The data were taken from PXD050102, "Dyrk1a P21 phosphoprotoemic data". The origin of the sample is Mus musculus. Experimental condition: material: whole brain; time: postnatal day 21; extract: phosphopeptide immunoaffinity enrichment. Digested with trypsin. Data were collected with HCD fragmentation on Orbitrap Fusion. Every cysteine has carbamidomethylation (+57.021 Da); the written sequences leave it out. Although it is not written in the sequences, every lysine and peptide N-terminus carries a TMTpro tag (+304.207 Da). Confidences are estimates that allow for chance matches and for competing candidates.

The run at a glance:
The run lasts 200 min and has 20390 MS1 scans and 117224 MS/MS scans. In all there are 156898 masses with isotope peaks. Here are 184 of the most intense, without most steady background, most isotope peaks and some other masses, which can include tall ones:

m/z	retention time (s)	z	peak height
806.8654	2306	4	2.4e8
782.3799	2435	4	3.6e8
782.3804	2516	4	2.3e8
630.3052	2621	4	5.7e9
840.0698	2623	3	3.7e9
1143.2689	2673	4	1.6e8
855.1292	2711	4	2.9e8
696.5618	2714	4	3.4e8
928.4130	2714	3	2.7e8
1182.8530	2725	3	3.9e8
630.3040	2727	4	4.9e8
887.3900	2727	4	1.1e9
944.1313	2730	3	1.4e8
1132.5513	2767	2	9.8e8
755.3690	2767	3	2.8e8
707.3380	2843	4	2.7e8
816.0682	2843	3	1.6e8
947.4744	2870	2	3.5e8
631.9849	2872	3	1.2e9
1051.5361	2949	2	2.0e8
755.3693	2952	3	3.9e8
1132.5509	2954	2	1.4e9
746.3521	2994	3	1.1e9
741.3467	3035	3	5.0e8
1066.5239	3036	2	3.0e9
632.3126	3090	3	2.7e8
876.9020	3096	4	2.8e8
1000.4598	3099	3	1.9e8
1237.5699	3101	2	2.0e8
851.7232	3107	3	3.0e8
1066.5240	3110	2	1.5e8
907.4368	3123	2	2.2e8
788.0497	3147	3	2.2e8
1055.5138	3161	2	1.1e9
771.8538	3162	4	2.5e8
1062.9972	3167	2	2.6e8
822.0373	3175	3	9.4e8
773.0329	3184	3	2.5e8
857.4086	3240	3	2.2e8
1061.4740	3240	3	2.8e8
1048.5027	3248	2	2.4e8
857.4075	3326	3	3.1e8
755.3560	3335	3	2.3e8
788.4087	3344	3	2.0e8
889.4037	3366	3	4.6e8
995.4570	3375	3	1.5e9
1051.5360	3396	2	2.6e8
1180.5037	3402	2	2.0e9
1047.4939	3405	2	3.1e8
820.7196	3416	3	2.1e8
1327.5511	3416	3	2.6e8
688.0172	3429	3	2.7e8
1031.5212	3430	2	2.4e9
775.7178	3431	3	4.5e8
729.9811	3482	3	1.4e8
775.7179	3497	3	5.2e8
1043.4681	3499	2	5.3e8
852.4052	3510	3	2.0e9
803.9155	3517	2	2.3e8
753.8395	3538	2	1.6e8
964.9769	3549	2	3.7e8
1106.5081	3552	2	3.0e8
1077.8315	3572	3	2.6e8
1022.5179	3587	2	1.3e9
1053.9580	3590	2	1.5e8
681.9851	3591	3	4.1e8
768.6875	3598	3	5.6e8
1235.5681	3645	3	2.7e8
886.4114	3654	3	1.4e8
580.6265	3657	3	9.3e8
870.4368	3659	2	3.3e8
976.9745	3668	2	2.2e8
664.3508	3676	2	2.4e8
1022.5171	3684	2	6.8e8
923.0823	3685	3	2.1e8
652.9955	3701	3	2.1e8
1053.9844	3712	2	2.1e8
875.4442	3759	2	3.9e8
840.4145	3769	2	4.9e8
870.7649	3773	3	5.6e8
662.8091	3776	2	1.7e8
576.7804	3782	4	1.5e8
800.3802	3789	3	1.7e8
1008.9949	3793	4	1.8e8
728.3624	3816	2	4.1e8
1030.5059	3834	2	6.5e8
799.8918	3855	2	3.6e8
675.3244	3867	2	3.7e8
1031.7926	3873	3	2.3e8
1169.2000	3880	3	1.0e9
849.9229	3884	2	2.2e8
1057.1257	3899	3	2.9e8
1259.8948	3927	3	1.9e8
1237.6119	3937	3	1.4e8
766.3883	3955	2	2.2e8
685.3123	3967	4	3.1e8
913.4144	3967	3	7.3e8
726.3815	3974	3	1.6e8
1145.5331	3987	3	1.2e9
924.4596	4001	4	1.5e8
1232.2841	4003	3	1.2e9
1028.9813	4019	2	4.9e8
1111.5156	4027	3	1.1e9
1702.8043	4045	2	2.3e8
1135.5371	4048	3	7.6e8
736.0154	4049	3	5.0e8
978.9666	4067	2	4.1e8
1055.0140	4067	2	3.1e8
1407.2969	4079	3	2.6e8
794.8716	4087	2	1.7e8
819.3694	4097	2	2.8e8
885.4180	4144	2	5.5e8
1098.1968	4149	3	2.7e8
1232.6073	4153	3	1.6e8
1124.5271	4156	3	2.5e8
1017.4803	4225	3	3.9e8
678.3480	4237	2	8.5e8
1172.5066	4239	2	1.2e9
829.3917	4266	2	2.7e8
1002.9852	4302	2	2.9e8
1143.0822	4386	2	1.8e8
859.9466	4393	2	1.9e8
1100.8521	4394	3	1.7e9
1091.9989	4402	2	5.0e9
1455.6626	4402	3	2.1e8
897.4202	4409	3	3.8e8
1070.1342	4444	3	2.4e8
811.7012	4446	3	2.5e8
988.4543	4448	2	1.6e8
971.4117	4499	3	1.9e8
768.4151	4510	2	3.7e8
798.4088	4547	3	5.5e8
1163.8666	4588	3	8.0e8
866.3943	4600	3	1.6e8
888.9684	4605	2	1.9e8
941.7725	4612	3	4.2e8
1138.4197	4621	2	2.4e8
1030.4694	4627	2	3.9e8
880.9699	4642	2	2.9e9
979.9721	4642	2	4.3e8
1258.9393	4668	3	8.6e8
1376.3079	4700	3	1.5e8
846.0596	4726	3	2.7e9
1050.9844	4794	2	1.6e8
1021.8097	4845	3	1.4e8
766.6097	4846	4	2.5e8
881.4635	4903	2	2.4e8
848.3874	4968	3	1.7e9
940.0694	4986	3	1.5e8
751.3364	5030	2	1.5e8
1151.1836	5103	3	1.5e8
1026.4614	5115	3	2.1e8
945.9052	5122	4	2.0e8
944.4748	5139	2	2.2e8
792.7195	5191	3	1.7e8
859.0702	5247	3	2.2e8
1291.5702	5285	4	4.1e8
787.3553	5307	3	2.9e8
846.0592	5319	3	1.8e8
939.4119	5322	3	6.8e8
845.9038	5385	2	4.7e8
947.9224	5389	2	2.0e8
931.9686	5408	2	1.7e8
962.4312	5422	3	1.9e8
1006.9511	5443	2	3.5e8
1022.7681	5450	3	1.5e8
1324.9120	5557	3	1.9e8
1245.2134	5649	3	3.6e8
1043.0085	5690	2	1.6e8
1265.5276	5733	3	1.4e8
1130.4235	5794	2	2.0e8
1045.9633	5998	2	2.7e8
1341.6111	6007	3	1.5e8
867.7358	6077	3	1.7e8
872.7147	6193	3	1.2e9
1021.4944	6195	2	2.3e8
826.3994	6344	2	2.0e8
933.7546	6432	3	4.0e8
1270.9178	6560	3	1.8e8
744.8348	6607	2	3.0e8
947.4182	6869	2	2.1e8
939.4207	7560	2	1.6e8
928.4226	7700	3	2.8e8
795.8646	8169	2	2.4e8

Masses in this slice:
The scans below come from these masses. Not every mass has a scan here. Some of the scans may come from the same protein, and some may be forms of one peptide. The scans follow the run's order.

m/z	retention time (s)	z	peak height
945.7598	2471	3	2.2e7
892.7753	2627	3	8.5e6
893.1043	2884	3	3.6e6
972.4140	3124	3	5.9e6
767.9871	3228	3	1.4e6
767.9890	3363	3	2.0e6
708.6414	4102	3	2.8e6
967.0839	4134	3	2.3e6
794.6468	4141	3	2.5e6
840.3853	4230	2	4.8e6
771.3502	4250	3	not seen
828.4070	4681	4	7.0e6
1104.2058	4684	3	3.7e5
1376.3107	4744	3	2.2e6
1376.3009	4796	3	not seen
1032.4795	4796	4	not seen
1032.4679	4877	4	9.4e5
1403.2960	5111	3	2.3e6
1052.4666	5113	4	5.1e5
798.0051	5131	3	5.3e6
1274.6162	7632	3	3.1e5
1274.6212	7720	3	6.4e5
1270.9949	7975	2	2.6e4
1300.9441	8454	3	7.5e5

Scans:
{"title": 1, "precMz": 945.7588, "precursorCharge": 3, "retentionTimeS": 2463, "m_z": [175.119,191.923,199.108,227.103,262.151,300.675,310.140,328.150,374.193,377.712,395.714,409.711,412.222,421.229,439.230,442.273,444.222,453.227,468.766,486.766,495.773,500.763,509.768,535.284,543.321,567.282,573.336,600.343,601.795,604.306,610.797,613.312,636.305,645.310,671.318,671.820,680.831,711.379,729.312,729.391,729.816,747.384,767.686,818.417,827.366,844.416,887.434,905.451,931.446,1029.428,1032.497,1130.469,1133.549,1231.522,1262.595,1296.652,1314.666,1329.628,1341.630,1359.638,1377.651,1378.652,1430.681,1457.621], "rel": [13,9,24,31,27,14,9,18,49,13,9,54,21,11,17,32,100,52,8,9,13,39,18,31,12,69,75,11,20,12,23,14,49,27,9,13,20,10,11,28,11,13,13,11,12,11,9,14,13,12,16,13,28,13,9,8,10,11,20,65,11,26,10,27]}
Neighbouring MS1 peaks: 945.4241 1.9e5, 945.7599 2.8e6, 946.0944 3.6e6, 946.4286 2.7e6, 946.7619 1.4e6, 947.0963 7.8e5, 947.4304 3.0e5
Peaks accounted for:
m/z 175.119: y1 +R
m/z 262.151: y2 +S
m/z 573.336: y5 +PTL
m/z 827.366: y7 +SS[Phospho]
m/z 1029.428: y9 +SD
m/z 1130.469: y10 +T
m/z 1231.522: y11 +T
m/z 1457.621: y13 +PE
m/z 729.312: y13^2
m/z 442.273: b1 +H
m/z 543.321: b2 +T
m/z 600.343: b3 +G
m/z 300.675: b3^2
m/z 747.384: b4 +M[Oxidation]
m/z 374.193: b4^2
m/z 818.417: b5 +A
m/z 409.711: b5^2
m/z 905.451: b6 +S
m/z 453.227: b6^2
m/z 509.768: b7^2 +I
m/z 1133.549: b8 +D
m/z 567.282: b8^2
m/z 610.797: b9^2 +S
m/z 1378.652: b11 +SA
m/z 729.391: y7-98
m/z 844.416: y8-98
m/z 931.446: y9-98
m/z 1032.497: y10-98
m/z 1262.595: y12-98
m/z 1359.638: y13-98
m/z 1430.681: y14-98
m/z 887.434: b6-18
m/z 444.222: b6-18^2
m/z 500.763: b7-18^2
m/z 601.795: b9-18^2
m/z 645.310: b10-18^2
m/z 1314.666: b11-64
m/z 680.831: b11-18^2
m/z 199.108: int PT
m/z 227.103: int PE
m/z 310.140: int PET-18
m/z 328.150: int PET
m/z 729.816: y13^2 13C
Best hit: HTGM[Oxidation]ASIDSSAPETTSDSS[Phospho]PTLSR
Confidence: very likely
Other candidates: HTGM[Oxidation]ASIDSSAPETTSDS[Phospho]SPTLSR [long shot]
Same sequence; the site is what is uncertain.

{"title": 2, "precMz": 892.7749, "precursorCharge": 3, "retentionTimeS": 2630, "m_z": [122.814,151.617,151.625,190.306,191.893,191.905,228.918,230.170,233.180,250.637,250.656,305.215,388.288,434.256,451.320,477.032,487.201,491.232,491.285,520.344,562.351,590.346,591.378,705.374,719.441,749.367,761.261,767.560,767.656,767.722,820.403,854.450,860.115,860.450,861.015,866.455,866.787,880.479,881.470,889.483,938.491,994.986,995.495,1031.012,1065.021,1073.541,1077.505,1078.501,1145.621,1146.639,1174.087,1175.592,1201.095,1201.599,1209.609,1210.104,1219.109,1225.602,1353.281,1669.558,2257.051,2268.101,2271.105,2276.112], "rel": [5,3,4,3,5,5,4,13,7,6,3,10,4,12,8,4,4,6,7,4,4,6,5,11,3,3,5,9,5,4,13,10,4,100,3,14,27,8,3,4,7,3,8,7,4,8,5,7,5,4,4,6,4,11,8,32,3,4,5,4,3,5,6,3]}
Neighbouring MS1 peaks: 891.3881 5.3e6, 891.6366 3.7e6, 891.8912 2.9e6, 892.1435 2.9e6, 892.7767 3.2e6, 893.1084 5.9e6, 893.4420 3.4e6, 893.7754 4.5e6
Peaks accounted for:
m/z 451.320: y1 +K
m/z 434.256: b1 +E
m/z 491.285: b2 +G
m/z 590.346: b3 +V
m/z 705.374: b4 +D
m/z 820.403: b5 +D
m/z 1077.505: b7 +QE
m/z 520.344: y2-98
m/z 591.378: y3-98
m/z 719.441: y4-98
m/z 1145.621: y8-98
m/z 1225.602: y8-18
m/z 562.351: a3
m/z 860.115: precursor-98^3
m/z 305.215: whole tag
Best hit: EGVDDQESLRPSNQQAS[Phospho]K
Confidence: near certain

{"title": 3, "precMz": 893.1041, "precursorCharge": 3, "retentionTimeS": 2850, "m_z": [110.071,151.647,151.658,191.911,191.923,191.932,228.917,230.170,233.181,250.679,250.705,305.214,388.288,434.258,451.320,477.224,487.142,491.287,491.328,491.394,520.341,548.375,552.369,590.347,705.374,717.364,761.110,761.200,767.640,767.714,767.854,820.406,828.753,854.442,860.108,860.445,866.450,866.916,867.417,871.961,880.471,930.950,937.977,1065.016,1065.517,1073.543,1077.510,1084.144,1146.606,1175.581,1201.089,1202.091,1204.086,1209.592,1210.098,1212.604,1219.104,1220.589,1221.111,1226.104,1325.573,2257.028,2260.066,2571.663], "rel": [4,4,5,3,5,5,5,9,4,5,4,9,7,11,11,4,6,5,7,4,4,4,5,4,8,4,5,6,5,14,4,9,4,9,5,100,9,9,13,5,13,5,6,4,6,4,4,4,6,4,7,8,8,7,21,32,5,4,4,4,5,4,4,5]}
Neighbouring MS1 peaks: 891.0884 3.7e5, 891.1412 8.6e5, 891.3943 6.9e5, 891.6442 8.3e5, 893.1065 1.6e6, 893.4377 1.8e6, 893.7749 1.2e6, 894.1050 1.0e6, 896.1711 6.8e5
Relative to scan 2, the neutral mass is about 0.99 Da heavier. Shared peaks include scan 2's b1, b3, b4, b5, b7 and y1.
Peaks accounted for:
m/z 451.320: y1 +K
m/z 434.258: b1 +E
m/z 590.347: b3 +GV
m/z 705.374: b4 +D
m/z 820.406: b5 +D
m/z 1077.510: b7 +QE
m/z 717.364: b10^2 +SLR
m/z 520.341: y2-18
m/z 1146.606: y8-98
m/z 880.471: y13-98^2
m/z 937.977: y14-98^2
m/z 1073.543: y17-98^2
m/z 1065.016: b17-98^2
m/z 860.445: precursor-98^3
m/z 305.214: whole tag
m/z 1065.517: b17-98^2 13C
Best hit: EGVDDQESLRPS[Phospho]N[Deamidated]QQASK
Confidence: toss-up
Other candidates: EGVDDQESLRPS[Phospho]NQQ[Deamidated]ASK [long shot]; EGVDDQESLRPS[Phospho]NQ[Deamidated]QASK [long shot]

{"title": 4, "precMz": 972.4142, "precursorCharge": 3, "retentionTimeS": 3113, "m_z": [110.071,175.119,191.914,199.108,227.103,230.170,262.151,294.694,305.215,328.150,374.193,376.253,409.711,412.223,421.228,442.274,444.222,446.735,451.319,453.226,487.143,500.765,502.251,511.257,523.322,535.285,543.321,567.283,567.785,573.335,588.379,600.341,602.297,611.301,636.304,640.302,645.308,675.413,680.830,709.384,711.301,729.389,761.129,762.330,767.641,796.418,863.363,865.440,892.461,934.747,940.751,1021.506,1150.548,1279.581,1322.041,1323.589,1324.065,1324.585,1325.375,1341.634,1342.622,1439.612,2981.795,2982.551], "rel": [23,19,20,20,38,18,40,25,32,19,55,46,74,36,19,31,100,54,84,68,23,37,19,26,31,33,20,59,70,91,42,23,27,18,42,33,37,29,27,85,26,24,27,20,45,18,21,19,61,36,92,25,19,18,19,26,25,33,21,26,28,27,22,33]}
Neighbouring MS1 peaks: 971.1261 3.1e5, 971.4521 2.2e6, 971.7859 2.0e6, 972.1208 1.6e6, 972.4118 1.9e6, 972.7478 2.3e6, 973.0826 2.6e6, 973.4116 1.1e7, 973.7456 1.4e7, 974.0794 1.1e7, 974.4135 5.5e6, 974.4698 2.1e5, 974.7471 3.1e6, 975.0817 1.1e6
Peaks accounted for:
m/z 175.119: y1 +R
m/z 262.151: y2 +S
m/z 573.335: y5 +PTL
m/z 442.274: b1 +H
m/z 543.321: b2 +T
m/z 600.341: b3 +G
m/z 374.193: b4^2 +M[Oxidation]
m/z 409.711: b5^2 +A
m/z 453.226: b6^2 +S
m/z 567.283: b8^2 +ID
m/z 729.389: y7-98
m/z 1439.612: y13-18
m/z 444.222: b6-18^2
m/z 500.765: b7-18^2
m/z 1323.589: b10-64
m/z 645.308: b10-98^2
m/z 680.830: b11-98^2
m/z 328.150: int PET
m/z 110.071: H immonium
m/z 305.215: whole tag
m/z 567.785: b8^2 13C
m/z 1324.585: b10-64 13C
Best hit: HTGM[Oxidation]ASIDSS[Phospho]APETTSDSS[Phospho]PTLSR
Confidence: toss-up
Other candidates: HTGM[Oxidation]ASIDS[Phospho]SAPETTSDSS[Phospho]PTLSR [long shot]; HTGM[Oxidation]ASIDSS[Phospho]APETTSDS[Phospho]SPTLSR [long shot]; HTGM[Oxidation]AS[Phospho]IDSSAPETTSDSS[Phospho]PTLSR [long shot]
Same sequence; the site is what is uncertain.

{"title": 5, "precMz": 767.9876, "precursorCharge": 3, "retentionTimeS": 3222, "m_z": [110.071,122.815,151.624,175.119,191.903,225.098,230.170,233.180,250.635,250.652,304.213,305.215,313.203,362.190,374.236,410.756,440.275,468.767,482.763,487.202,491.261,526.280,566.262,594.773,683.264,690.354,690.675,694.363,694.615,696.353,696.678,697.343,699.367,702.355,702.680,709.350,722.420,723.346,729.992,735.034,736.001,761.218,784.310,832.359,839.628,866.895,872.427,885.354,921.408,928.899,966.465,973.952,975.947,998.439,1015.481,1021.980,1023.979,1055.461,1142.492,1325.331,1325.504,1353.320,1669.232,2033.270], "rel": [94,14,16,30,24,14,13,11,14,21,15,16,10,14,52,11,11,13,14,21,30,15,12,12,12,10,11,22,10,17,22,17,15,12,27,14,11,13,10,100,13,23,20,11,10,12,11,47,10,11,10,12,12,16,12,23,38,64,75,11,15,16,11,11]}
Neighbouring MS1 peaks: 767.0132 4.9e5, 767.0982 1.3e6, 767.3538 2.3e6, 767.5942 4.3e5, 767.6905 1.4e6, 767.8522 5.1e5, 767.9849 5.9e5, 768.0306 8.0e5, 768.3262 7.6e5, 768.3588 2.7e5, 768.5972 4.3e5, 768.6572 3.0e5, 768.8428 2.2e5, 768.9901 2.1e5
Peaks accounted for:
m/z 175.119: y1 +R
m/z 683.264: y5
m/z 784.310: y6 +T
m/z 885.354: y7 +T
m/z 998.439: y8 +L
m/z 1055.461: y9 +G
m/z 1142.492: y10 +S
m/z 866.895: y16-98^2
m/z 110.071: H immonium
m/z 305.215: whole tag
Best hit: S[Phospho]PSLS[Phospho]SHSGLTTTCCSR
Confidence: toss-up
Other candidates: S[Phospho]PSLSS[Phospho]HSGLTTTCCSR [long shot]; S[Phospho]PS[Phospho]LSSHSGLTTTCCSR [long shot]
Same sequence; the site is what is uncertain.

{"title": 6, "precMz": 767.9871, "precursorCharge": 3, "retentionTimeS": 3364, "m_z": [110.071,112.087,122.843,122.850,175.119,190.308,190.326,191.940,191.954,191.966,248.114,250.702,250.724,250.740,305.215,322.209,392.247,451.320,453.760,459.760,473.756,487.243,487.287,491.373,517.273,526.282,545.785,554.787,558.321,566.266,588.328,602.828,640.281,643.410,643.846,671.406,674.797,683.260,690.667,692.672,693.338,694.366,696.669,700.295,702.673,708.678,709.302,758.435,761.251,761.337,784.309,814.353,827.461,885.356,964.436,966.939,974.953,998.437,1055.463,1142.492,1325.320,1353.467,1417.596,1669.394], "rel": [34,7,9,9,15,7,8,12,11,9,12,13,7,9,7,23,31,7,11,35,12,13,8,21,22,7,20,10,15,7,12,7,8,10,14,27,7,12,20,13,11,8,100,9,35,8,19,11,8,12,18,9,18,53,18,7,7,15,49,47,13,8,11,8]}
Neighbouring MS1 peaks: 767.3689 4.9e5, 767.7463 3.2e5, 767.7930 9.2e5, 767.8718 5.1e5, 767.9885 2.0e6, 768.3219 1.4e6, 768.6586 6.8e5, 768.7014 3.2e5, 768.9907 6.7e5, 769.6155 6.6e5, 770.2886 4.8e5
Peaks accounted for:
m/z 175.119: y1 +R
m/z 683.260: y5
m/z 784.309: y6 +T
m/z 885.356: y7 +T
m/z 998.437: y8 +L
m/z 1055.463: y9 +G
m/z 1142.492: y10 +S
m/z 640.281: y11^2 +H
m/z 392.247: b1 +S
m/z 709.302: b10^2
m/z 674.797: y12-98^2
m/z 558.321: b3-98
m/z 671.406: b4-98
m/z 758.435: b5-98
m/z 110.071: H immonium
m/z 112.087: R-17 immonium
m/z 305.215: whole tag
Best hit: SPS[Phospho]LSS[Phospho]HSGLTTTCCSR
Confidence: likely
Other candidates: SPSLS[Phospho]S[Phospho]HSGLTTTCCSR [long shot]
Same sequence; the site is what is uncertain.

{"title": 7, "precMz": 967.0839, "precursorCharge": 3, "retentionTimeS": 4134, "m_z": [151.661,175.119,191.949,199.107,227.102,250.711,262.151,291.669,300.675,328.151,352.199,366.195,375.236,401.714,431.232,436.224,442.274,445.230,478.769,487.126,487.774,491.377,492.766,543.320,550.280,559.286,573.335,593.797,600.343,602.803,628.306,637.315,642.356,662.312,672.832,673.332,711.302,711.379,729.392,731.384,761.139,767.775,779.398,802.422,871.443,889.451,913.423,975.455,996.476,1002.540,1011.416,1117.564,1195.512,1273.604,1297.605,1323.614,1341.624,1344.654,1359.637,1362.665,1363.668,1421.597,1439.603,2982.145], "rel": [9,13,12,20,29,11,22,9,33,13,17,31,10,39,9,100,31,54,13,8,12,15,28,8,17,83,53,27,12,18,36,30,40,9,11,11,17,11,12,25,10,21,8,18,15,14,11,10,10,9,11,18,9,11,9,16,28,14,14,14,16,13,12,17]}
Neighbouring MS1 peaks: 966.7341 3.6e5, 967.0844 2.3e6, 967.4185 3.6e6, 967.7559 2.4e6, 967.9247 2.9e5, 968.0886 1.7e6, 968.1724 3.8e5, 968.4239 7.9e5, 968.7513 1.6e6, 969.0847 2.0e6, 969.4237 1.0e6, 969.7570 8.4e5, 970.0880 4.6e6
Peaks accounted for:
m/z 175.119: y1 +R
m/z 262.151: y2 +S
m/z 375.236: y3 +L
m/z 573.335: y5 +PT
m/z 442.274: b1 +H
m/z 543.320: b2 +T
m/z 600.343: b3 +G
m/z 300.675: b3^2
m/z 731.384: b4 +M
m/z 366.195: b4^2
m/z 802.422: b5 +A
m/z 401.714: b5^2
m/z 889.451: b6 +S
m/z 445.230: b6^2
m/z 1002.540: b7 +I
m/z 1117.564: b8 +D
m/z 559.286: b8^2
m/z 642.356: y6-98
m/z 729.392: y7-98
m/z 1011.416: y9-18
m/z 1359.637: y13-98
m/z 1439.603: y13-18
m/z 291.669: b3-18^2
m/z 871.443: b6-18
m/z 436.224: b6-18^2
m/z 492.766: b7-18^2
m/z 550.280: b8-18^2
m/z 593.797: b9-98^2
m/z 637.315: b10-98^2
m/z 1344.654: b11-98
m/z 672.832: b11-98^2
m/z 199.107: int PT
m/z 227.102: int PE
m/z 328.151: int PET
m/z 673.332: b11-98^2 13C
Best hit: HTGMASIDS[Phospho]SAPETTSDSS[Phospho]PTLSR
Confidence: toss-up
Other candidates: HTGMASIDSS[Phospho]APETTSDSS[Phospho]PTLSR [toss-up]; HTGMASIDSSAPETTS[Phospho]DSS[Phospho]PTLSR [long shot]
Same sequence; the site is what is uncertain.

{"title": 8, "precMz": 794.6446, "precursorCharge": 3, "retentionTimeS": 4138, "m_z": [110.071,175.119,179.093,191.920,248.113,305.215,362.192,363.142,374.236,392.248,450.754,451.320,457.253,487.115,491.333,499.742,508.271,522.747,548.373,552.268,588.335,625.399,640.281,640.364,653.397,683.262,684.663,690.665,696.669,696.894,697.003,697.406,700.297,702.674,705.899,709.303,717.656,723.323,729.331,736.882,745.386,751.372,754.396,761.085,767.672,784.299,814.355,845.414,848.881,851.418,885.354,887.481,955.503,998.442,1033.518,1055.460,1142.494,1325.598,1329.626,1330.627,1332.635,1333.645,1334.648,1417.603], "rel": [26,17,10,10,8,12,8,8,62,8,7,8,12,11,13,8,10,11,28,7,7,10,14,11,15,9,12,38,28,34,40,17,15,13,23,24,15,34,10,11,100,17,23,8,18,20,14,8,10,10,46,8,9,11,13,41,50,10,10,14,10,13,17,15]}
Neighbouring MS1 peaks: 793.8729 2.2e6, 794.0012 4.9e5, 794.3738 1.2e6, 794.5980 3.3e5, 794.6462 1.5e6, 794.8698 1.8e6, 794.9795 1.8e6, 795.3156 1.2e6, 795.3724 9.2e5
Peaks accounted for:
m/z 175.119: y1 +R
m/z 683.262: y5
m/z 885.354: y7 +TT
m/z 998.442: y8 +L
m/z 1055.460: y9 +G
m/z 1142.494: y10 +S
m/z 640.281: y11^2 +H
m/z 751.372: b4-98
m/z 700.297: b10-98^2
m/z 110.071: H immonium
m/z 305.215: whole tag
Best hit: S[Phospho]PS[Phospho]LSS[Phospho]HSGLTTTCCSR
Confidence: long shot
Other candidates: S[Phospho]PSLS[Phospho]S[Phospho]HSGLTTTCCSR [long shot]; S[Phospho]PS[Phospho]LS[Phospho]SHSGLTTTCCSR [long shot]
Same sequence; the site is what is uncertain.

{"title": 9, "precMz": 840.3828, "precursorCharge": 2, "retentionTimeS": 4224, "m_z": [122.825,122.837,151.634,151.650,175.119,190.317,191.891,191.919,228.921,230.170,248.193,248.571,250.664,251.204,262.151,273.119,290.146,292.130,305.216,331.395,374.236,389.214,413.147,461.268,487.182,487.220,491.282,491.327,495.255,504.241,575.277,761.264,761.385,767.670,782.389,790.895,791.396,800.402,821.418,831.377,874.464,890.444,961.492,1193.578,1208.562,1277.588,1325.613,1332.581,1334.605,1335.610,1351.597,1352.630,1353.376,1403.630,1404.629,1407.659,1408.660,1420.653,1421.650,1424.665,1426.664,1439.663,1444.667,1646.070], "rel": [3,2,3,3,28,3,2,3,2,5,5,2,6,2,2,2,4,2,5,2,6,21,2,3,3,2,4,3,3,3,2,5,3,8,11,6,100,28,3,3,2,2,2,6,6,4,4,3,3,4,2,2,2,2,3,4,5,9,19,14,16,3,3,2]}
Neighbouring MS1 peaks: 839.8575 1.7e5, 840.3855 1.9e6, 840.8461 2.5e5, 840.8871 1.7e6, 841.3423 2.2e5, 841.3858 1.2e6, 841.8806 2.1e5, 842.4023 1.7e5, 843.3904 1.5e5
Peaks accounted for:
m/z 175.119: y1 +R
m/z 290.146: y2 +D
m/z 389.214: y3 +V
m/z 504.241: y4 +D
m/z 575.277: y5 +A
m/z 761.385: y7 +SV
m/z 874.464: y8 +L
m/z 961.492: y9 +S
m/z 1208.562: y11 +SC
m/z 273.119: y2-17
m/z 487.220: y4-17
m/z 461.268: b2-98
m/z 821.418: b5-98
m/z 1193.578: b9-98
m/z 1407.659: b11-98
m/z 791.396: precursor-98^2
m/z 831.377: precursor-18^2
m/z 305.216: whole tag
m/z 1408.660: b11-98 13C
Best hit: S[Phospho]SCSLSVADVDR
Confidence: near certain

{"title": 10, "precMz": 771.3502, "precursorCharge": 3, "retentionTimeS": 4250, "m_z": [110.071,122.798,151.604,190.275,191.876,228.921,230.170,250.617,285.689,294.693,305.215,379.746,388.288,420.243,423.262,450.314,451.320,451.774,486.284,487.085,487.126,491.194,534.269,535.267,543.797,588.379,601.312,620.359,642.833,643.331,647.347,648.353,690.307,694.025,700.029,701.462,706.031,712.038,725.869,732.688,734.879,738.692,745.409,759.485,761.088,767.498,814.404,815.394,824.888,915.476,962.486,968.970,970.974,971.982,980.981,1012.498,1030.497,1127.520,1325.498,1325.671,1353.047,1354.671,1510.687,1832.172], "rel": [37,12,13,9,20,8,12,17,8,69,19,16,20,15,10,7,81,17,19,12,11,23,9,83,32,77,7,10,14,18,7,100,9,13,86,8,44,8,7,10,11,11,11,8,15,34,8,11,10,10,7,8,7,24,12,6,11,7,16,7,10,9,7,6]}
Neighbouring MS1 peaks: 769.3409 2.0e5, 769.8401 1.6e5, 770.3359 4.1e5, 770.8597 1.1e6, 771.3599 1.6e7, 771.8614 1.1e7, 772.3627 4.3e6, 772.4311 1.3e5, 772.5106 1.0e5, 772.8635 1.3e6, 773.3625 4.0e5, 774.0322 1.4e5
Peaks accounted for:
m/z 451.320: y1 +K
m/z 588.379: y2 +H
m/z 294.693: y2^2
m/z 701.462: y3 +L
m/z 379.746: y4^2 +G
m/z 423.262: y5^2 +S
m/z 451.774: y6^2 +G
m/z 420.243: b1 +D
m/z 535.267: b2 +D
m/z 648.353: b3 +L
m/z 745.409: b4 +P
m/z 486.284: y7-98^2
m/z 543.797: y8-98^2
m/z 601.312: y9-98^2
m/z 915.476: b6-98
m/z 1030.497: b7-98
m/z 620.359: a3
m/z 738.692: precursor-98^3
m/z 110.071: H immonium
m/z 305.215: whole tag
Best hit: DDLPS[Phospho]TDDS[Phospho]GSGLHK
Confidence: toss-up
Other candidates: DDLPST[Phospho]DDS[Phospho]GSGLHK [toss-up]
Same sequence; the site is what is uncertain.

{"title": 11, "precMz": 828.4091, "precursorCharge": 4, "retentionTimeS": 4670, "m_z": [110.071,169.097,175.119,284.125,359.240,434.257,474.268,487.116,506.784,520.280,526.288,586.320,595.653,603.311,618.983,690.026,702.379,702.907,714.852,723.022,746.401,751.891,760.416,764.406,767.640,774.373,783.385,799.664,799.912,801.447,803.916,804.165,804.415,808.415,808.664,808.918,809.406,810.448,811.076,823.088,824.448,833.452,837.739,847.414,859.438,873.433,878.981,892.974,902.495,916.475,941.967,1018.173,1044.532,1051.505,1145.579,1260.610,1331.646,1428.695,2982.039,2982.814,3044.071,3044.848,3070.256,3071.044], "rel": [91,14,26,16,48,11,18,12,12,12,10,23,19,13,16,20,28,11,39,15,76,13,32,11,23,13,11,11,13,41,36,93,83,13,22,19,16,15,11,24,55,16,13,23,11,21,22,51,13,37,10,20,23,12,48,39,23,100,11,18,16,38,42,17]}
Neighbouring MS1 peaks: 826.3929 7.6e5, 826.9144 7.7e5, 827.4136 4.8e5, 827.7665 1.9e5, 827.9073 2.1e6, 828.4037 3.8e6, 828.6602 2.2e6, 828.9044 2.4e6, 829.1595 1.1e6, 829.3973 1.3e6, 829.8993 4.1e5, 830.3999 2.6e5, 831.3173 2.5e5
Peaks accounted for:
m/z 175.119: y1 +R
m/z 359.240: y3 +AL
m/z 474.268: y4 +D
m/z 603.311: y5 +E
m/z 702.379: y6 +V
m/z 801.447: y7 +V
m/z 916.475: y8 +D
m/z 1044.532: y9 +Q
m/z 1145.579: y10 +T
m/z 1260.610: y11 +D
m/z 1331.646: y12 +A
m/z 1428.695: y13 +P
m/z 714.852: y13^2
m/z 783.385: y14^2 +H
m/z 847.414: y16^2 +GA
m/z 823.088: y20^3
m/z 434.257: b1 +E
m/z 751.891: b8^2
m/z 809.406: b9^2 +D
m/z 873.433: b11^2 +GA
m/z 941.967: b12^2 +H
m/z 774.373: y14-18^2
m/z 746.401: b5-98
m/z 702.907: b8-98^2
m/z 760.416: b9-98^2
m/z 824.448: b11-98^2
m/z 892.974: b12-98^2
m/z 803.916: precursor-98^4
m/z 169.097: int PA
m/z 284.125: int PAD
m/z 902.495: int PKEDGA
m/z 110.071: H immonium
m/z 804.165: precursor-98^4 13C
m/z 804.415: precursor-98^4 13C2
Best hit: EGS[Phospho]VSPKEDGAHPADTQDVVEDALR
Confidence: likely
Other candidates: EGSVS[Phospho]PKEDGAHPADTQDVVEDALR [long shot]
Same sequence; the site is what is uncertain.

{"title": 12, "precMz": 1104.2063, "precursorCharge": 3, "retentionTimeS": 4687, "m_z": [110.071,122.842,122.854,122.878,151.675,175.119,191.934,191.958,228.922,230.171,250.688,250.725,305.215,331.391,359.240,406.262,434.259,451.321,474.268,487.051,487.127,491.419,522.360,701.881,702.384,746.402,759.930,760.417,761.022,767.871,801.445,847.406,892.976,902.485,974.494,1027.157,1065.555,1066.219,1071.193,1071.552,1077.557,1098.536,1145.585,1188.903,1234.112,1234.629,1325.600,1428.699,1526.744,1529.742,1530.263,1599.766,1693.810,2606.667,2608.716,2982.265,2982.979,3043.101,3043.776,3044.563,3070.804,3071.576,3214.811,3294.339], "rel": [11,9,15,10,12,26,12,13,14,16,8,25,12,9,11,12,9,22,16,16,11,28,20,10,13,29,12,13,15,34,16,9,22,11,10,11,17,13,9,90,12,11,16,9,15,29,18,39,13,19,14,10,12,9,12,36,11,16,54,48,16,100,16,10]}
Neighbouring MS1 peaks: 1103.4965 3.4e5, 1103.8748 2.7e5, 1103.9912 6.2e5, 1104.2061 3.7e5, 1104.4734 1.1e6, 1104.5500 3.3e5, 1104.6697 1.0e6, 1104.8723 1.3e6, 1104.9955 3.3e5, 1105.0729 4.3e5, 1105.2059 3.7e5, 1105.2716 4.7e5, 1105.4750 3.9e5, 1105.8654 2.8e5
Peaks accounted for:
m/z 175.119: y1 +R
m/z 359.240: y3 +AL
m/z 474.268: y4 +D
m/z 702.384: y6 +VE
m/z 801.445: y7 +V
m/z 1145.585: y10 +TQD
m/z 1428.699: y13 +PAD
m/z 1693.810: y16 +GAH
m/z 847.406: y16^2
m/z 1234.112: y20^2
m/z 434.259: b1 +E
m/z 746.402: b5-98
m/z 1599.766: b9-18
m/z 760.417: b9-98^2
m/z 892.976: b12-98^2
m/z 406.262: a1
m/z 1071.552: precursor-98^3
m/z 1098.536: precursor-17^3
m/z 902.485: int PKEDGA
m/z 110.071: H immonium
m/z 305.215: whole tag
Best hit: EGSVS[Phospho]PKEDGAHPADTQDVVEDALR
Confidence: likely
Other candidates: EGS[Phospho]VSPKEDGAHPADTQDVVEDALR [long shot]
Same sequence; the site is what is uncertain.

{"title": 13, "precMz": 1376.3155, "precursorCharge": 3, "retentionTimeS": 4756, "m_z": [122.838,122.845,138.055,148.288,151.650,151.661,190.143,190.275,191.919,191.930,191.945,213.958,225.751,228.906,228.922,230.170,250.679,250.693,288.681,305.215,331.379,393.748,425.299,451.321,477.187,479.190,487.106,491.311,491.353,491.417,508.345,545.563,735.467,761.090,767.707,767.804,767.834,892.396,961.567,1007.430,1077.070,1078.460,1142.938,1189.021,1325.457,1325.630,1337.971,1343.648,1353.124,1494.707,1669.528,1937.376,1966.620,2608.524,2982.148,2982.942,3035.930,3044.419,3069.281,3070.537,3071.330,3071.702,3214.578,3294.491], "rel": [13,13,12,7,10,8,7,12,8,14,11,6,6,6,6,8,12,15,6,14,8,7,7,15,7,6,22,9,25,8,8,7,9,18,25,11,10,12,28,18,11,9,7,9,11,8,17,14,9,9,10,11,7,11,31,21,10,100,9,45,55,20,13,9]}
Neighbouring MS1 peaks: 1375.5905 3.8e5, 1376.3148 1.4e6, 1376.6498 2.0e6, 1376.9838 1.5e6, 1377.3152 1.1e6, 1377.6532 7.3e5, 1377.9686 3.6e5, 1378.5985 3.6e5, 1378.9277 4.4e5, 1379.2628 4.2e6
Peaks accounted for:
m/z 451.321: y1 +K
m/z 508.345: y2 +G
m/z 735.467: y4 +NL
m/z 961.567: y6 +PE
m/z 1077.070: y14^2
m/z 892.396: b6
m/z 1007.430: b7 +D
m/z 1078.460: b8 +A
m/z 491.311: y2-17
m/z 3294.491: b26-98
m/z 1343.648: precursor-98^3
m/z 305.215: whole tag
Best hit: GGQDDDDAET[Phospho]GLTEGEGEGEEEKEPENLGK
Confidence: toss-up
Other candidates: GGQDDDDAETGLT[Phospho]EGEGEGEEEKEPENLGK [long shot]
Same sequence; the site is what is uncertain.

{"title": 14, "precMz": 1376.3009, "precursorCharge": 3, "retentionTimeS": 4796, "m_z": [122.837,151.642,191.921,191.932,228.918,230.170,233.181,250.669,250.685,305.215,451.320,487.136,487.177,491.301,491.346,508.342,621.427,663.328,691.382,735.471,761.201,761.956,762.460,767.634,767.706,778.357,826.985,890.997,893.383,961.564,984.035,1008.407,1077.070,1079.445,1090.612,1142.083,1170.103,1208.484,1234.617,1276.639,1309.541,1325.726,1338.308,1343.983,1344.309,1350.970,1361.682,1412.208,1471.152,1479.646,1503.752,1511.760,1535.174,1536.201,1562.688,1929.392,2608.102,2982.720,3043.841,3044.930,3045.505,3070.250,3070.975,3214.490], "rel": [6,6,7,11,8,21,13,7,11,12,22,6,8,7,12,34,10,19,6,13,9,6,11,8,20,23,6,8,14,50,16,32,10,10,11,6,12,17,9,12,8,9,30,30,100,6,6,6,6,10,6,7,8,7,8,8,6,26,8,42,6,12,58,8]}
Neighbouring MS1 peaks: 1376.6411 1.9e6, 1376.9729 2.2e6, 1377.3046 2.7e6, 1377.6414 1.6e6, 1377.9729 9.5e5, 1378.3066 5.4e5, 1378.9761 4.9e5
Peaks accounted for:
m/z 451.320: y1 +K
m/z 508.342: y2 +G
m/z 621.427: y3 +L
m/z 735.471: y4 +N
m/z 961.564: y6 +PE
m/z 1090.612: y7 +E
m/z 761.956: y8^2 +K
m/z 890.997: y10^2 +EE
m/z 984.035: y12^2 +GE
m/z 1077.070: y14^2 +GE
m/z 1170.103: y16^2 +GE
m/z 1234.617: y17^2 +E
m/z 1276.639: y18-17^2
m/z 1361.682: y20-17^2
m/z 1511.760: y23-98^2
m/z 305.215: whole tag
Best hit: GGQDDDDAET[Phospho]GLTEGEGEGEEEKEPENLGK
Confidence: toss-up
Other candidates: GGQDDDDAETGLT[Phospho]EGEGEGEEEKEPENLGK [long shot]
Same sequence; the site is what is uncertain.

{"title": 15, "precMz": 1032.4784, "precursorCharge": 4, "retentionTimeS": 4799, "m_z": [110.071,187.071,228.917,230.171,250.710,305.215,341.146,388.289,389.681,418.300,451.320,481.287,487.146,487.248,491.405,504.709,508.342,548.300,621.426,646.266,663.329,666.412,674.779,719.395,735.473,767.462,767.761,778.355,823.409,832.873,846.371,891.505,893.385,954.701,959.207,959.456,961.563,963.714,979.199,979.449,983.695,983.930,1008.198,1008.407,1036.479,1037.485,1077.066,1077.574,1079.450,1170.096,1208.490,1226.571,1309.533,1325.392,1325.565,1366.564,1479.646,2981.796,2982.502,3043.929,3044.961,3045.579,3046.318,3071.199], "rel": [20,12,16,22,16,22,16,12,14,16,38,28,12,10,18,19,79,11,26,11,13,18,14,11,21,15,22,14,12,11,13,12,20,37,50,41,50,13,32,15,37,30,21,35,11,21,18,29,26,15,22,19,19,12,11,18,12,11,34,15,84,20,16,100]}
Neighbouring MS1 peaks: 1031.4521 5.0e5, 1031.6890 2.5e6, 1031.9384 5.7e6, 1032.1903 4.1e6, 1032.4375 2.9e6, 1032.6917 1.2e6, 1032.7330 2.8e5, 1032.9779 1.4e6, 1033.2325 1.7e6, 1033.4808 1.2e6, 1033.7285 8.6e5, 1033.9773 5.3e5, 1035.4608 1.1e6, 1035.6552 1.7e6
Peaks accounted for:
m/z 451.320: y1 +K
m/z 508.342: y2 +G
m/z 621.426: y3 +L
m/z 735.473: y4 +N
m/z 961.563: y6 +PE
m/z 481.287: y6^2
m/z 1077.066: y14^2
m/z 1170.096: y16^2 +GE
m/z 823.409: y17^3 +E
m/z 305.215: whole tag
m/z 1077.574: y14^2 13C
Best hit: GGQDDDDAET[Phospho]GLTEGEGEGEEEKEPENLGK
Confidence: likely
Other candidates: GGQDDDDAETGLT[Phospho]EGEGEGEEEKEPENLGK [long shot]
Same sequence; the site is what is uncertain.

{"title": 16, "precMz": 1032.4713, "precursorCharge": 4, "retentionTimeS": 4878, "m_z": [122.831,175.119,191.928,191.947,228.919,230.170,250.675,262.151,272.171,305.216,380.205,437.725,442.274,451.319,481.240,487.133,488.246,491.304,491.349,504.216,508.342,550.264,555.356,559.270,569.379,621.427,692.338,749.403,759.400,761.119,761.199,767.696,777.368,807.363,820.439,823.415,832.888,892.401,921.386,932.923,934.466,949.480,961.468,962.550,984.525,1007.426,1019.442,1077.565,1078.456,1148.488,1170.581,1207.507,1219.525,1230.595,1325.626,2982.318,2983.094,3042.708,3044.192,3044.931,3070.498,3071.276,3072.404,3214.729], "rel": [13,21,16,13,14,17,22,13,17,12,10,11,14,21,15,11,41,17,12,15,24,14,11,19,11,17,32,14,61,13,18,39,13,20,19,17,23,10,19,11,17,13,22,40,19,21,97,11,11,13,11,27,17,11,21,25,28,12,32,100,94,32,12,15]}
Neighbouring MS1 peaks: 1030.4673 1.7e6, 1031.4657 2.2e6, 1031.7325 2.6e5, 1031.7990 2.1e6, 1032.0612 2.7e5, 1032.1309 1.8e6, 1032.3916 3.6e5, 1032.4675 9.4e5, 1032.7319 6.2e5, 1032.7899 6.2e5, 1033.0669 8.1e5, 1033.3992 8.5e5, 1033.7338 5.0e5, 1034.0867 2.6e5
Peaks accounted for:
m/z 451.319: y1 +K
m/z 508.342: y2 +G
m/z 621.427: y3 +L
m/z 823.415: y17^3
m/z 777.368: b5
m/z 892.401: b6 +D
m/z 1007.426: b7 +D
m/z 1078.456: b8 +A
m/z 1207.507: b9 +E
m/z 305.216: whole tag
Best hit: GGQDDDDAETGLT[Phospho]EGEGEGEEEKEPENLGK
Confidence: toss-up
Other candidates: GGQDDDDAET[Phospho]GLTEGEGEGEEEKEPENLGK [long shot]
Same sequence; the site is what is uncertain.

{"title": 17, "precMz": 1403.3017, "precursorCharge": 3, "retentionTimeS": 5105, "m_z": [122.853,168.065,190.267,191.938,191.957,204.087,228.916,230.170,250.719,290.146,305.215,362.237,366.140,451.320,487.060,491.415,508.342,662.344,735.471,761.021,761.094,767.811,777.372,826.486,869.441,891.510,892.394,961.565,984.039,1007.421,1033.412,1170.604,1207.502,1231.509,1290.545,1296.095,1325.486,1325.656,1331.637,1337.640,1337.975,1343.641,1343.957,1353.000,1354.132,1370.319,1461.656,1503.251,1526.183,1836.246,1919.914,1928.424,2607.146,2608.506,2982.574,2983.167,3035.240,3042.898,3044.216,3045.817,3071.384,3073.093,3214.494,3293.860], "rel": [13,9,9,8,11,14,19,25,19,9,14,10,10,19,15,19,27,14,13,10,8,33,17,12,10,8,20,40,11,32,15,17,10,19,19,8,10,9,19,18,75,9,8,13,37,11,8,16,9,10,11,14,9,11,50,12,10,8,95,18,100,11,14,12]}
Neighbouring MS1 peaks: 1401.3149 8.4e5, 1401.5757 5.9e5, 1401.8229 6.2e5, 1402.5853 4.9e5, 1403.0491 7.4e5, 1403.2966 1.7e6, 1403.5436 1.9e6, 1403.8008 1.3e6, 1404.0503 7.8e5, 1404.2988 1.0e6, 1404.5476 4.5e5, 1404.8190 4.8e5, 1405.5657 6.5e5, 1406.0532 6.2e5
Peaks accounted for:
m/z 451.320: y1 +K
m/z 508.342: y2 +G
m/z 735.471: y4 +NL
m/z 961.565: y6 +PE
m/z 826.486: y9^2 +EKE
m/z 984.039: y12^2 +GEE
m/z 362.237: b1 +G
m/z 662.344: b4 +GQD
m/z 777.372: b5 +D
m/z 892.394: b6 +D
m/z 1007.421: b7 +D
m/z 1207.502: b9 +AE
m/z 1290.545: b10-98
m/z 305.215: whole tag
Best hit: GGQDDDDAET[Phospho]GLT[Phospho]EGEGEGEEEKEPENLGK isolated at M+1
Confidence: very likely

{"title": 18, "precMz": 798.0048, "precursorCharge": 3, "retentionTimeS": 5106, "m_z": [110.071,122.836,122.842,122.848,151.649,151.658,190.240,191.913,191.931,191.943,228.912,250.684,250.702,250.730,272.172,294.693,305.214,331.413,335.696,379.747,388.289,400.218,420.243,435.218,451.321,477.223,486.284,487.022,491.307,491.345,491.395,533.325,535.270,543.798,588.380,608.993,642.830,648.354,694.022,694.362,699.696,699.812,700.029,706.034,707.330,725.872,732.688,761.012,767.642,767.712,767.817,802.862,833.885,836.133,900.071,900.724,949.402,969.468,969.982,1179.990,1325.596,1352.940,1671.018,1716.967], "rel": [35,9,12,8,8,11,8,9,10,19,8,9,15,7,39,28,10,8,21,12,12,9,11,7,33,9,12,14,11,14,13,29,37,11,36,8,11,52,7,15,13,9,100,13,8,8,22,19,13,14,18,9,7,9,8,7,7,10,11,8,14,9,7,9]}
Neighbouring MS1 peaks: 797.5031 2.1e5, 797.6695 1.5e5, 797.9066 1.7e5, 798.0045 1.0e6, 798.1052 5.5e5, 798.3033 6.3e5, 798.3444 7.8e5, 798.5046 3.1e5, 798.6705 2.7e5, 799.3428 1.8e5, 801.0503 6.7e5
Peaks accounted for:
m/z 451.321: y1 +K
m/z 588.380: y2 +H
m/z 294.693: y2^2
m/z 379.747: y4^2 +GL
m/z 420.243: b1 +D
m/z 535.270: b2 +D
m/z 648.354: b3 +L
m/z 486.284: y7-98^2
m/z 543.798: y8-98^2
m/z 110.071: H immonium
m/z 305.214: whole tag
Best hit: DDLPS[Phospho]T[Phospho]DDS[Phospho]GSGLHK
Confidence: toss-up
Other candidates: DDLPS[Phospho]T[Phospho]DDSGS[Phospho]GLHK [long shot]
Same sequence; the site is what is uncertain.

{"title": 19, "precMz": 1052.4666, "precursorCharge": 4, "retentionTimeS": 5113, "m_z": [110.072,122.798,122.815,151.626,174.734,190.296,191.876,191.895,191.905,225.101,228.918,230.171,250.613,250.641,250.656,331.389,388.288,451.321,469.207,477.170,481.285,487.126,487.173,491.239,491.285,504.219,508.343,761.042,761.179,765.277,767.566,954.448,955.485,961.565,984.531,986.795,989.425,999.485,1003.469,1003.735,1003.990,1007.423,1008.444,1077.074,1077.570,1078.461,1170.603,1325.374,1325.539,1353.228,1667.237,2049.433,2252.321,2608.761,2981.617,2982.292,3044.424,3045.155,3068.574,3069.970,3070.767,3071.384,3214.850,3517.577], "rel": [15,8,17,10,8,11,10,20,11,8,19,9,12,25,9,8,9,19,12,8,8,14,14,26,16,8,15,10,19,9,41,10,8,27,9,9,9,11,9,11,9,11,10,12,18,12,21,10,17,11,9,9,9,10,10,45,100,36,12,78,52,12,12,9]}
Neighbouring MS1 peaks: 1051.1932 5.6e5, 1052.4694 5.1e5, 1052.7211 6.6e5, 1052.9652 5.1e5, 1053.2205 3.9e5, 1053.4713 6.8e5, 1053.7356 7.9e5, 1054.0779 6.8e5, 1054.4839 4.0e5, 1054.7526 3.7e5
Peaks accounted for:
m/z 451.321: y1 +K
m/z 508.343: y2 +G
m/z 961.565: y6
m/z 481.285: y6^2
m/z 1077.074: y14^2
m/z 1007.423: b7
m/z 1078.461: b8 +A
m/z 1077.570: y14^2 13C
Best hit: GGQDDDDAET[Phospho]GLT[Phospho]EGEGEGEEEKEPENLGK
Confidence: toss-up

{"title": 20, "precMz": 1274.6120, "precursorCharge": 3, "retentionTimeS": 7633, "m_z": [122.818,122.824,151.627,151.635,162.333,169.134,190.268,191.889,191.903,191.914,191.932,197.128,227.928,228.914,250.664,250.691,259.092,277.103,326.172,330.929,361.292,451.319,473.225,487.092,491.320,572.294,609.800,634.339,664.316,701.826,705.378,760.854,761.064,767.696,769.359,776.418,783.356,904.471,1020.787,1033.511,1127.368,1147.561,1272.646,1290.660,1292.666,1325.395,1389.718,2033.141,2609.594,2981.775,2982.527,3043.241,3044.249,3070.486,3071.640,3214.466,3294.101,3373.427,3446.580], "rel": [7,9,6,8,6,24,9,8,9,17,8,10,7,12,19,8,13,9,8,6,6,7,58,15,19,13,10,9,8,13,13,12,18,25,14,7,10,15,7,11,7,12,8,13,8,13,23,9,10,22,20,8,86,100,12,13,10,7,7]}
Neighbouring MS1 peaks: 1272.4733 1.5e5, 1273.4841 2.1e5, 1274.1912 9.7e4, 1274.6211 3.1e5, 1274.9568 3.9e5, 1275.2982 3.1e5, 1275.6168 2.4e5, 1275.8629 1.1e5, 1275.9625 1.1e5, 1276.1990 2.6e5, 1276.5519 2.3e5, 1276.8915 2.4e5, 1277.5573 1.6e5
Peaks accounted for:
m/z 277.103: y2 +EE
m/z 473.225: y4 +PV
m/z 572.294: y5 +V
m/z 634.339: b3 +AEE
m/z 705.378: b4 +A
m/z 776.418: b5 +A
m/z 904.471: b6 +Q
m/z 1033.511: b7 +E
m/z 1147.561: b8 +N
m/z 259.092: y2-18
Best hit: AEEAAQENAS[Phospho]DYLAIPSENKENSVVPVEE isolated at M+1
Confidence: toss-up
Other candidates: AEEAAQENAS[Phospho]DYLAIPSENKEN[Deamidated]SVVPVEE [long shot]; AEEAAQENAS[Phospho]DYLAIPSEN[Deamidated]KENSVVPVEE [long shot]
Deamidation and a 13C precursor both add about 1 Da.

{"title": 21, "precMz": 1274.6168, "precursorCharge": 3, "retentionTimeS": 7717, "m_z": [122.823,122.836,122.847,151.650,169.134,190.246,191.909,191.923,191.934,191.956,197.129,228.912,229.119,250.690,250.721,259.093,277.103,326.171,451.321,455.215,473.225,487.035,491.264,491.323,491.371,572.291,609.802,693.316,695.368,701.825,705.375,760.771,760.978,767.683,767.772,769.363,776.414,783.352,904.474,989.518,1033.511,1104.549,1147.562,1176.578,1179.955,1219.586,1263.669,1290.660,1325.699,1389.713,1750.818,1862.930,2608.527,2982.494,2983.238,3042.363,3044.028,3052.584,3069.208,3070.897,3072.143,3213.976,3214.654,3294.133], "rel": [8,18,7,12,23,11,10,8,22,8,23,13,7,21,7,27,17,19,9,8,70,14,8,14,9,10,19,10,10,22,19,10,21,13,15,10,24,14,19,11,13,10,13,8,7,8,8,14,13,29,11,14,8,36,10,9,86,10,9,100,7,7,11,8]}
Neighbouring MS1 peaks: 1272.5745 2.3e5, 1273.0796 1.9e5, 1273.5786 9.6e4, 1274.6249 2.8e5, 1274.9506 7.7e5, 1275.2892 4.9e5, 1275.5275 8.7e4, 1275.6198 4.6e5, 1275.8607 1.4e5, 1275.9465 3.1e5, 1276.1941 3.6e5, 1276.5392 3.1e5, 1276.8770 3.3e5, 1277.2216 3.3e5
Peaks accounted for:
m/z 277.103: y2 +EE
m/z 473.225: y4 +PV
m/z 572.291: y5 +V
m/z 705.375: b4
m/z 776.414: b5 +A
m/z 904.474: b6 +Q
m/z 1033.511: b7 +E
m/z 1147.562: b8 +N
m/z 259.093: y2-18
m/z 455.215: y4-18
m/z 1862.930: b15-98
m/z 326.171: int PVE
m/z 989.518: int PSENKE
Best hit: AEEAAQENAS[Phospho]DYLAIPSENKENSVVPVEE isolated at M+1
Confidence: likely
Other candidates: AEEAAQENAS[Phospho]DYLAIPSENKEN[Deamidated]SVVPVEE [long shot]; AEEAAQENAS[Phospho]DYLAIPSEN[Deamidated]KENSVVPVEE [long shot]
Deamidation and a 13C precursor both add about 1 Da.

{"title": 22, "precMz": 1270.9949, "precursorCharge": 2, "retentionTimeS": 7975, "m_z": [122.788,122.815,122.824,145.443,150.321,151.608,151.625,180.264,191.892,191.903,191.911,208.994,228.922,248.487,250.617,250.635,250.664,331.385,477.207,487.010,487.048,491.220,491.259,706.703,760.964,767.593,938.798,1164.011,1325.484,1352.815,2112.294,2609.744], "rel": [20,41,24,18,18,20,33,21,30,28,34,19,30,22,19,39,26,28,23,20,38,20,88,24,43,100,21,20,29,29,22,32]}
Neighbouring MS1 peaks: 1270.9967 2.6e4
Peaks accounted for: -
Best hit: no confident match

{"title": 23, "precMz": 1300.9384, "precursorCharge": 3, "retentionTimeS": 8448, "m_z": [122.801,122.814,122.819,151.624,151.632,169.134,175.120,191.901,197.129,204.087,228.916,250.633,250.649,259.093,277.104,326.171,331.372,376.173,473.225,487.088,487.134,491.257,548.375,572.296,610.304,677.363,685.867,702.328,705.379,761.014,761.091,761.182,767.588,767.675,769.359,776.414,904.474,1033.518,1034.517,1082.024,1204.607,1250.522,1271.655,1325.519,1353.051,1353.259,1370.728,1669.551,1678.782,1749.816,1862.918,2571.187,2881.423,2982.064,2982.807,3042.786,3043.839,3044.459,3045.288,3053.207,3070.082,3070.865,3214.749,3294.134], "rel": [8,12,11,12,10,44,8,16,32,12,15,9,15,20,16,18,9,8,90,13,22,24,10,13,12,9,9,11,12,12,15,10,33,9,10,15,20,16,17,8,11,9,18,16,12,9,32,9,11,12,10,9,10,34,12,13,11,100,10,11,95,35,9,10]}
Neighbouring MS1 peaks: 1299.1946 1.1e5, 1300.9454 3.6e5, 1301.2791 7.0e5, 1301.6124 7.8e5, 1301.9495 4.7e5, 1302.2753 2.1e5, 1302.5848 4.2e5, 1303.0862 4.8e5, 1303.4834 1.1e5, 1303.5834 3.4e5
Peaks accounted for:
m/z 277.104: y2 +EE
m/z 376.173: y3 +V
m/z 473.225: y4 +P
m/z 572.296: y5 +V
m/z 705.379: b4
m/z 776.414: b5 +A
m/z 904.474: b6 +Q
m/z 1033.518: b7 +E
m/z 259.093: y2-18
m/z 1678.782: b13-98
m/z 1862.918: b15-98
m/z 326.171: int PVE
m/z 1034.517: b7 13C
Best hit: AEEAAQENAS[Phospho]DYLAIPS[Phospho]ENKENSVVPVEE
Confidence: toss-up
Other candidates: AEEAAQENAS[Phospho]DYLAIPSENKENS[Phospho]VVPVEE [long shot]
Same sequence; the site is what is uncertain.

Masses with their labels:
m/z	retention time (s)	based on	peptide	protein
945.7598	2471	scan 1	HTGM[Oxidation]ASIDSSAPETTSDSS[Phospho]PTLSR (site uncertain)	Zswim8
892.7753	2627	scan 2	EGVDDQESLRPSNQQAS[Phospho]K	Chgb
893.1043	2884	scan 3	EGVDDQESLRPS[Phospho]N[Deamidated]QQASK (uncertain)	Chgb
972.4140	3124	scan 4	HTGM[Oxidation]ASIDSS[Phospho]APETTSDSS[Phospho]PTLSR (site uncertain)	Zswim8
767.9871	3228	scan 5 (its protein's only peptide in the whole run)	S[Phospho]PSLS[Phospho]SHSGLTTTCCSR (site uncertain)	Kcnd3 (rests on one peptide)
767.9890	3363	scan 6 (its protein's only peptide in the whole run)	SPS[Phospho]LSS[Phospho]HSGLTTTCCSR (site uncertain)	Kcnd3 (rests on one peptide)
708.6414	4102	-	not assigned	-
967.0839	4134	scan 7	HTGMASIDS[Phospho]SAPETTSDSS[Phospho]PTLSR (site uncertain)	Zswim8
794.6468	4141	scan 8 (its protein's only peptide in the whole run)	S[Phospho]PS[Phospho]LSS[Phospho]HSGLTTTCCSR (site uncertain)	Kcnd3 (rests on one peptide)
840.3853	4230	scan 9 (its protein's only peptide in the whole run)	S[Phospho]SCSLSVADVDR	Mcc (rests on one peptide)
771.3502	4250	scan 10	DDLPS[Phospho]TDDS[Phospho]GSGLHK (site uncertain)	Zswim8
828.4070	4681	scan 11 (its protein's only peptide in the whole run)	EGS[Phospho]VSPKEDGAHPADTQDVVEDALR (site uncertain)	Tmx4 (rests on one peptide)
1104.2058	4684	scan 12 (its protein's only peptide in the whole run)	EGSVS[Phospho]PKEDGAHPADTQDVVEDALR (site uncertain)	Tmx4 (rests on one peptide)
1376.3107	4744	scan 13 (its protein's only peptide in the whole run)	GGQDDDDAET[Phospho]GLTEGEGEGEEEKEPENLGK (site uncertain)	Syt2 (rests on one peptide)
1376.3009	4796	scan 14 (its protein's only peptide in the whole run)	GGQDDDDAET[Phospho]GLTEGEGEGEEEKEPENLGK (site uncertain)	Syt2 (rests on one peptide)
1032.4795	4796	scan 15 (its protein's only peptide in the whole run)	GGQDDDDAET[Phospho]GLTEGEGEGEEEKEPENLGK (site uncertain)	Syt2 (rests on one peptide)
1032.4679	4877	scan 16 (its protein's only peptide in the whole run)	GGQDDDDAETGLT[Phospho]EGEGEGEEEKEPENLGK (site uncertain)	Syt2 (rests on one peptide)
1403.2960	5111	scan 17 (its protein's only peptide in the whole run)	GGQDDDDAET[Phospho]GLT[Phospho]EGEGEGEEEKEPENLGK isolated at M+1	Syt2 (rests on one peptide)
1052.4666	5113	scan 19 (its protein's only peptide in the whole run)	GGQDDDDAET[Phospho]GLT[Phospho]EGEGEGEEEKEPENLGK (uncertain)	Syt2, if the peptide is right (rests on one peptide)
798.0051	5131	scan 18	DDLPS[Phospho]T[Phospho]DDS[Phospho]GSGLHK (site uncertain)	Zswim8
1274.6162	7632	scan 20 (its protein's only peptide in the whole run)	AEEAAQENAS[Phospho]DYLAIPSENKENSVVPVEE isolated at M+1 (uncertain)	Scn3b (rests on one peptide)
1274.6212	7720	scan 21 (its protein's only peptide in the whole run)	AEEAAQENAS[Phospho]DYLAIPSENKENSVVPVEE isolated at M+1 (uncertain)	Scn3b (rests on one peptide)
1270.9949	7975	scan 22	not assigned	-
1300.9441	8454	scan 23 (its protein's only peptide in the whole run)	AEEAAQENAS[Phospho]DYLAIPS[Phospho]ENKENSVVPVEE (site uncertain)	Scn3b (rests on one peptide)

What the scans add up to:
- Scans 1, 4, 7, 10 and 18: 2 peptides of Zinc finger SWIM domain-containing protein 8 (Zswim8, Q3UHH1). These scans cover residues 697-711 and 1140-1163 of its 1832 residues.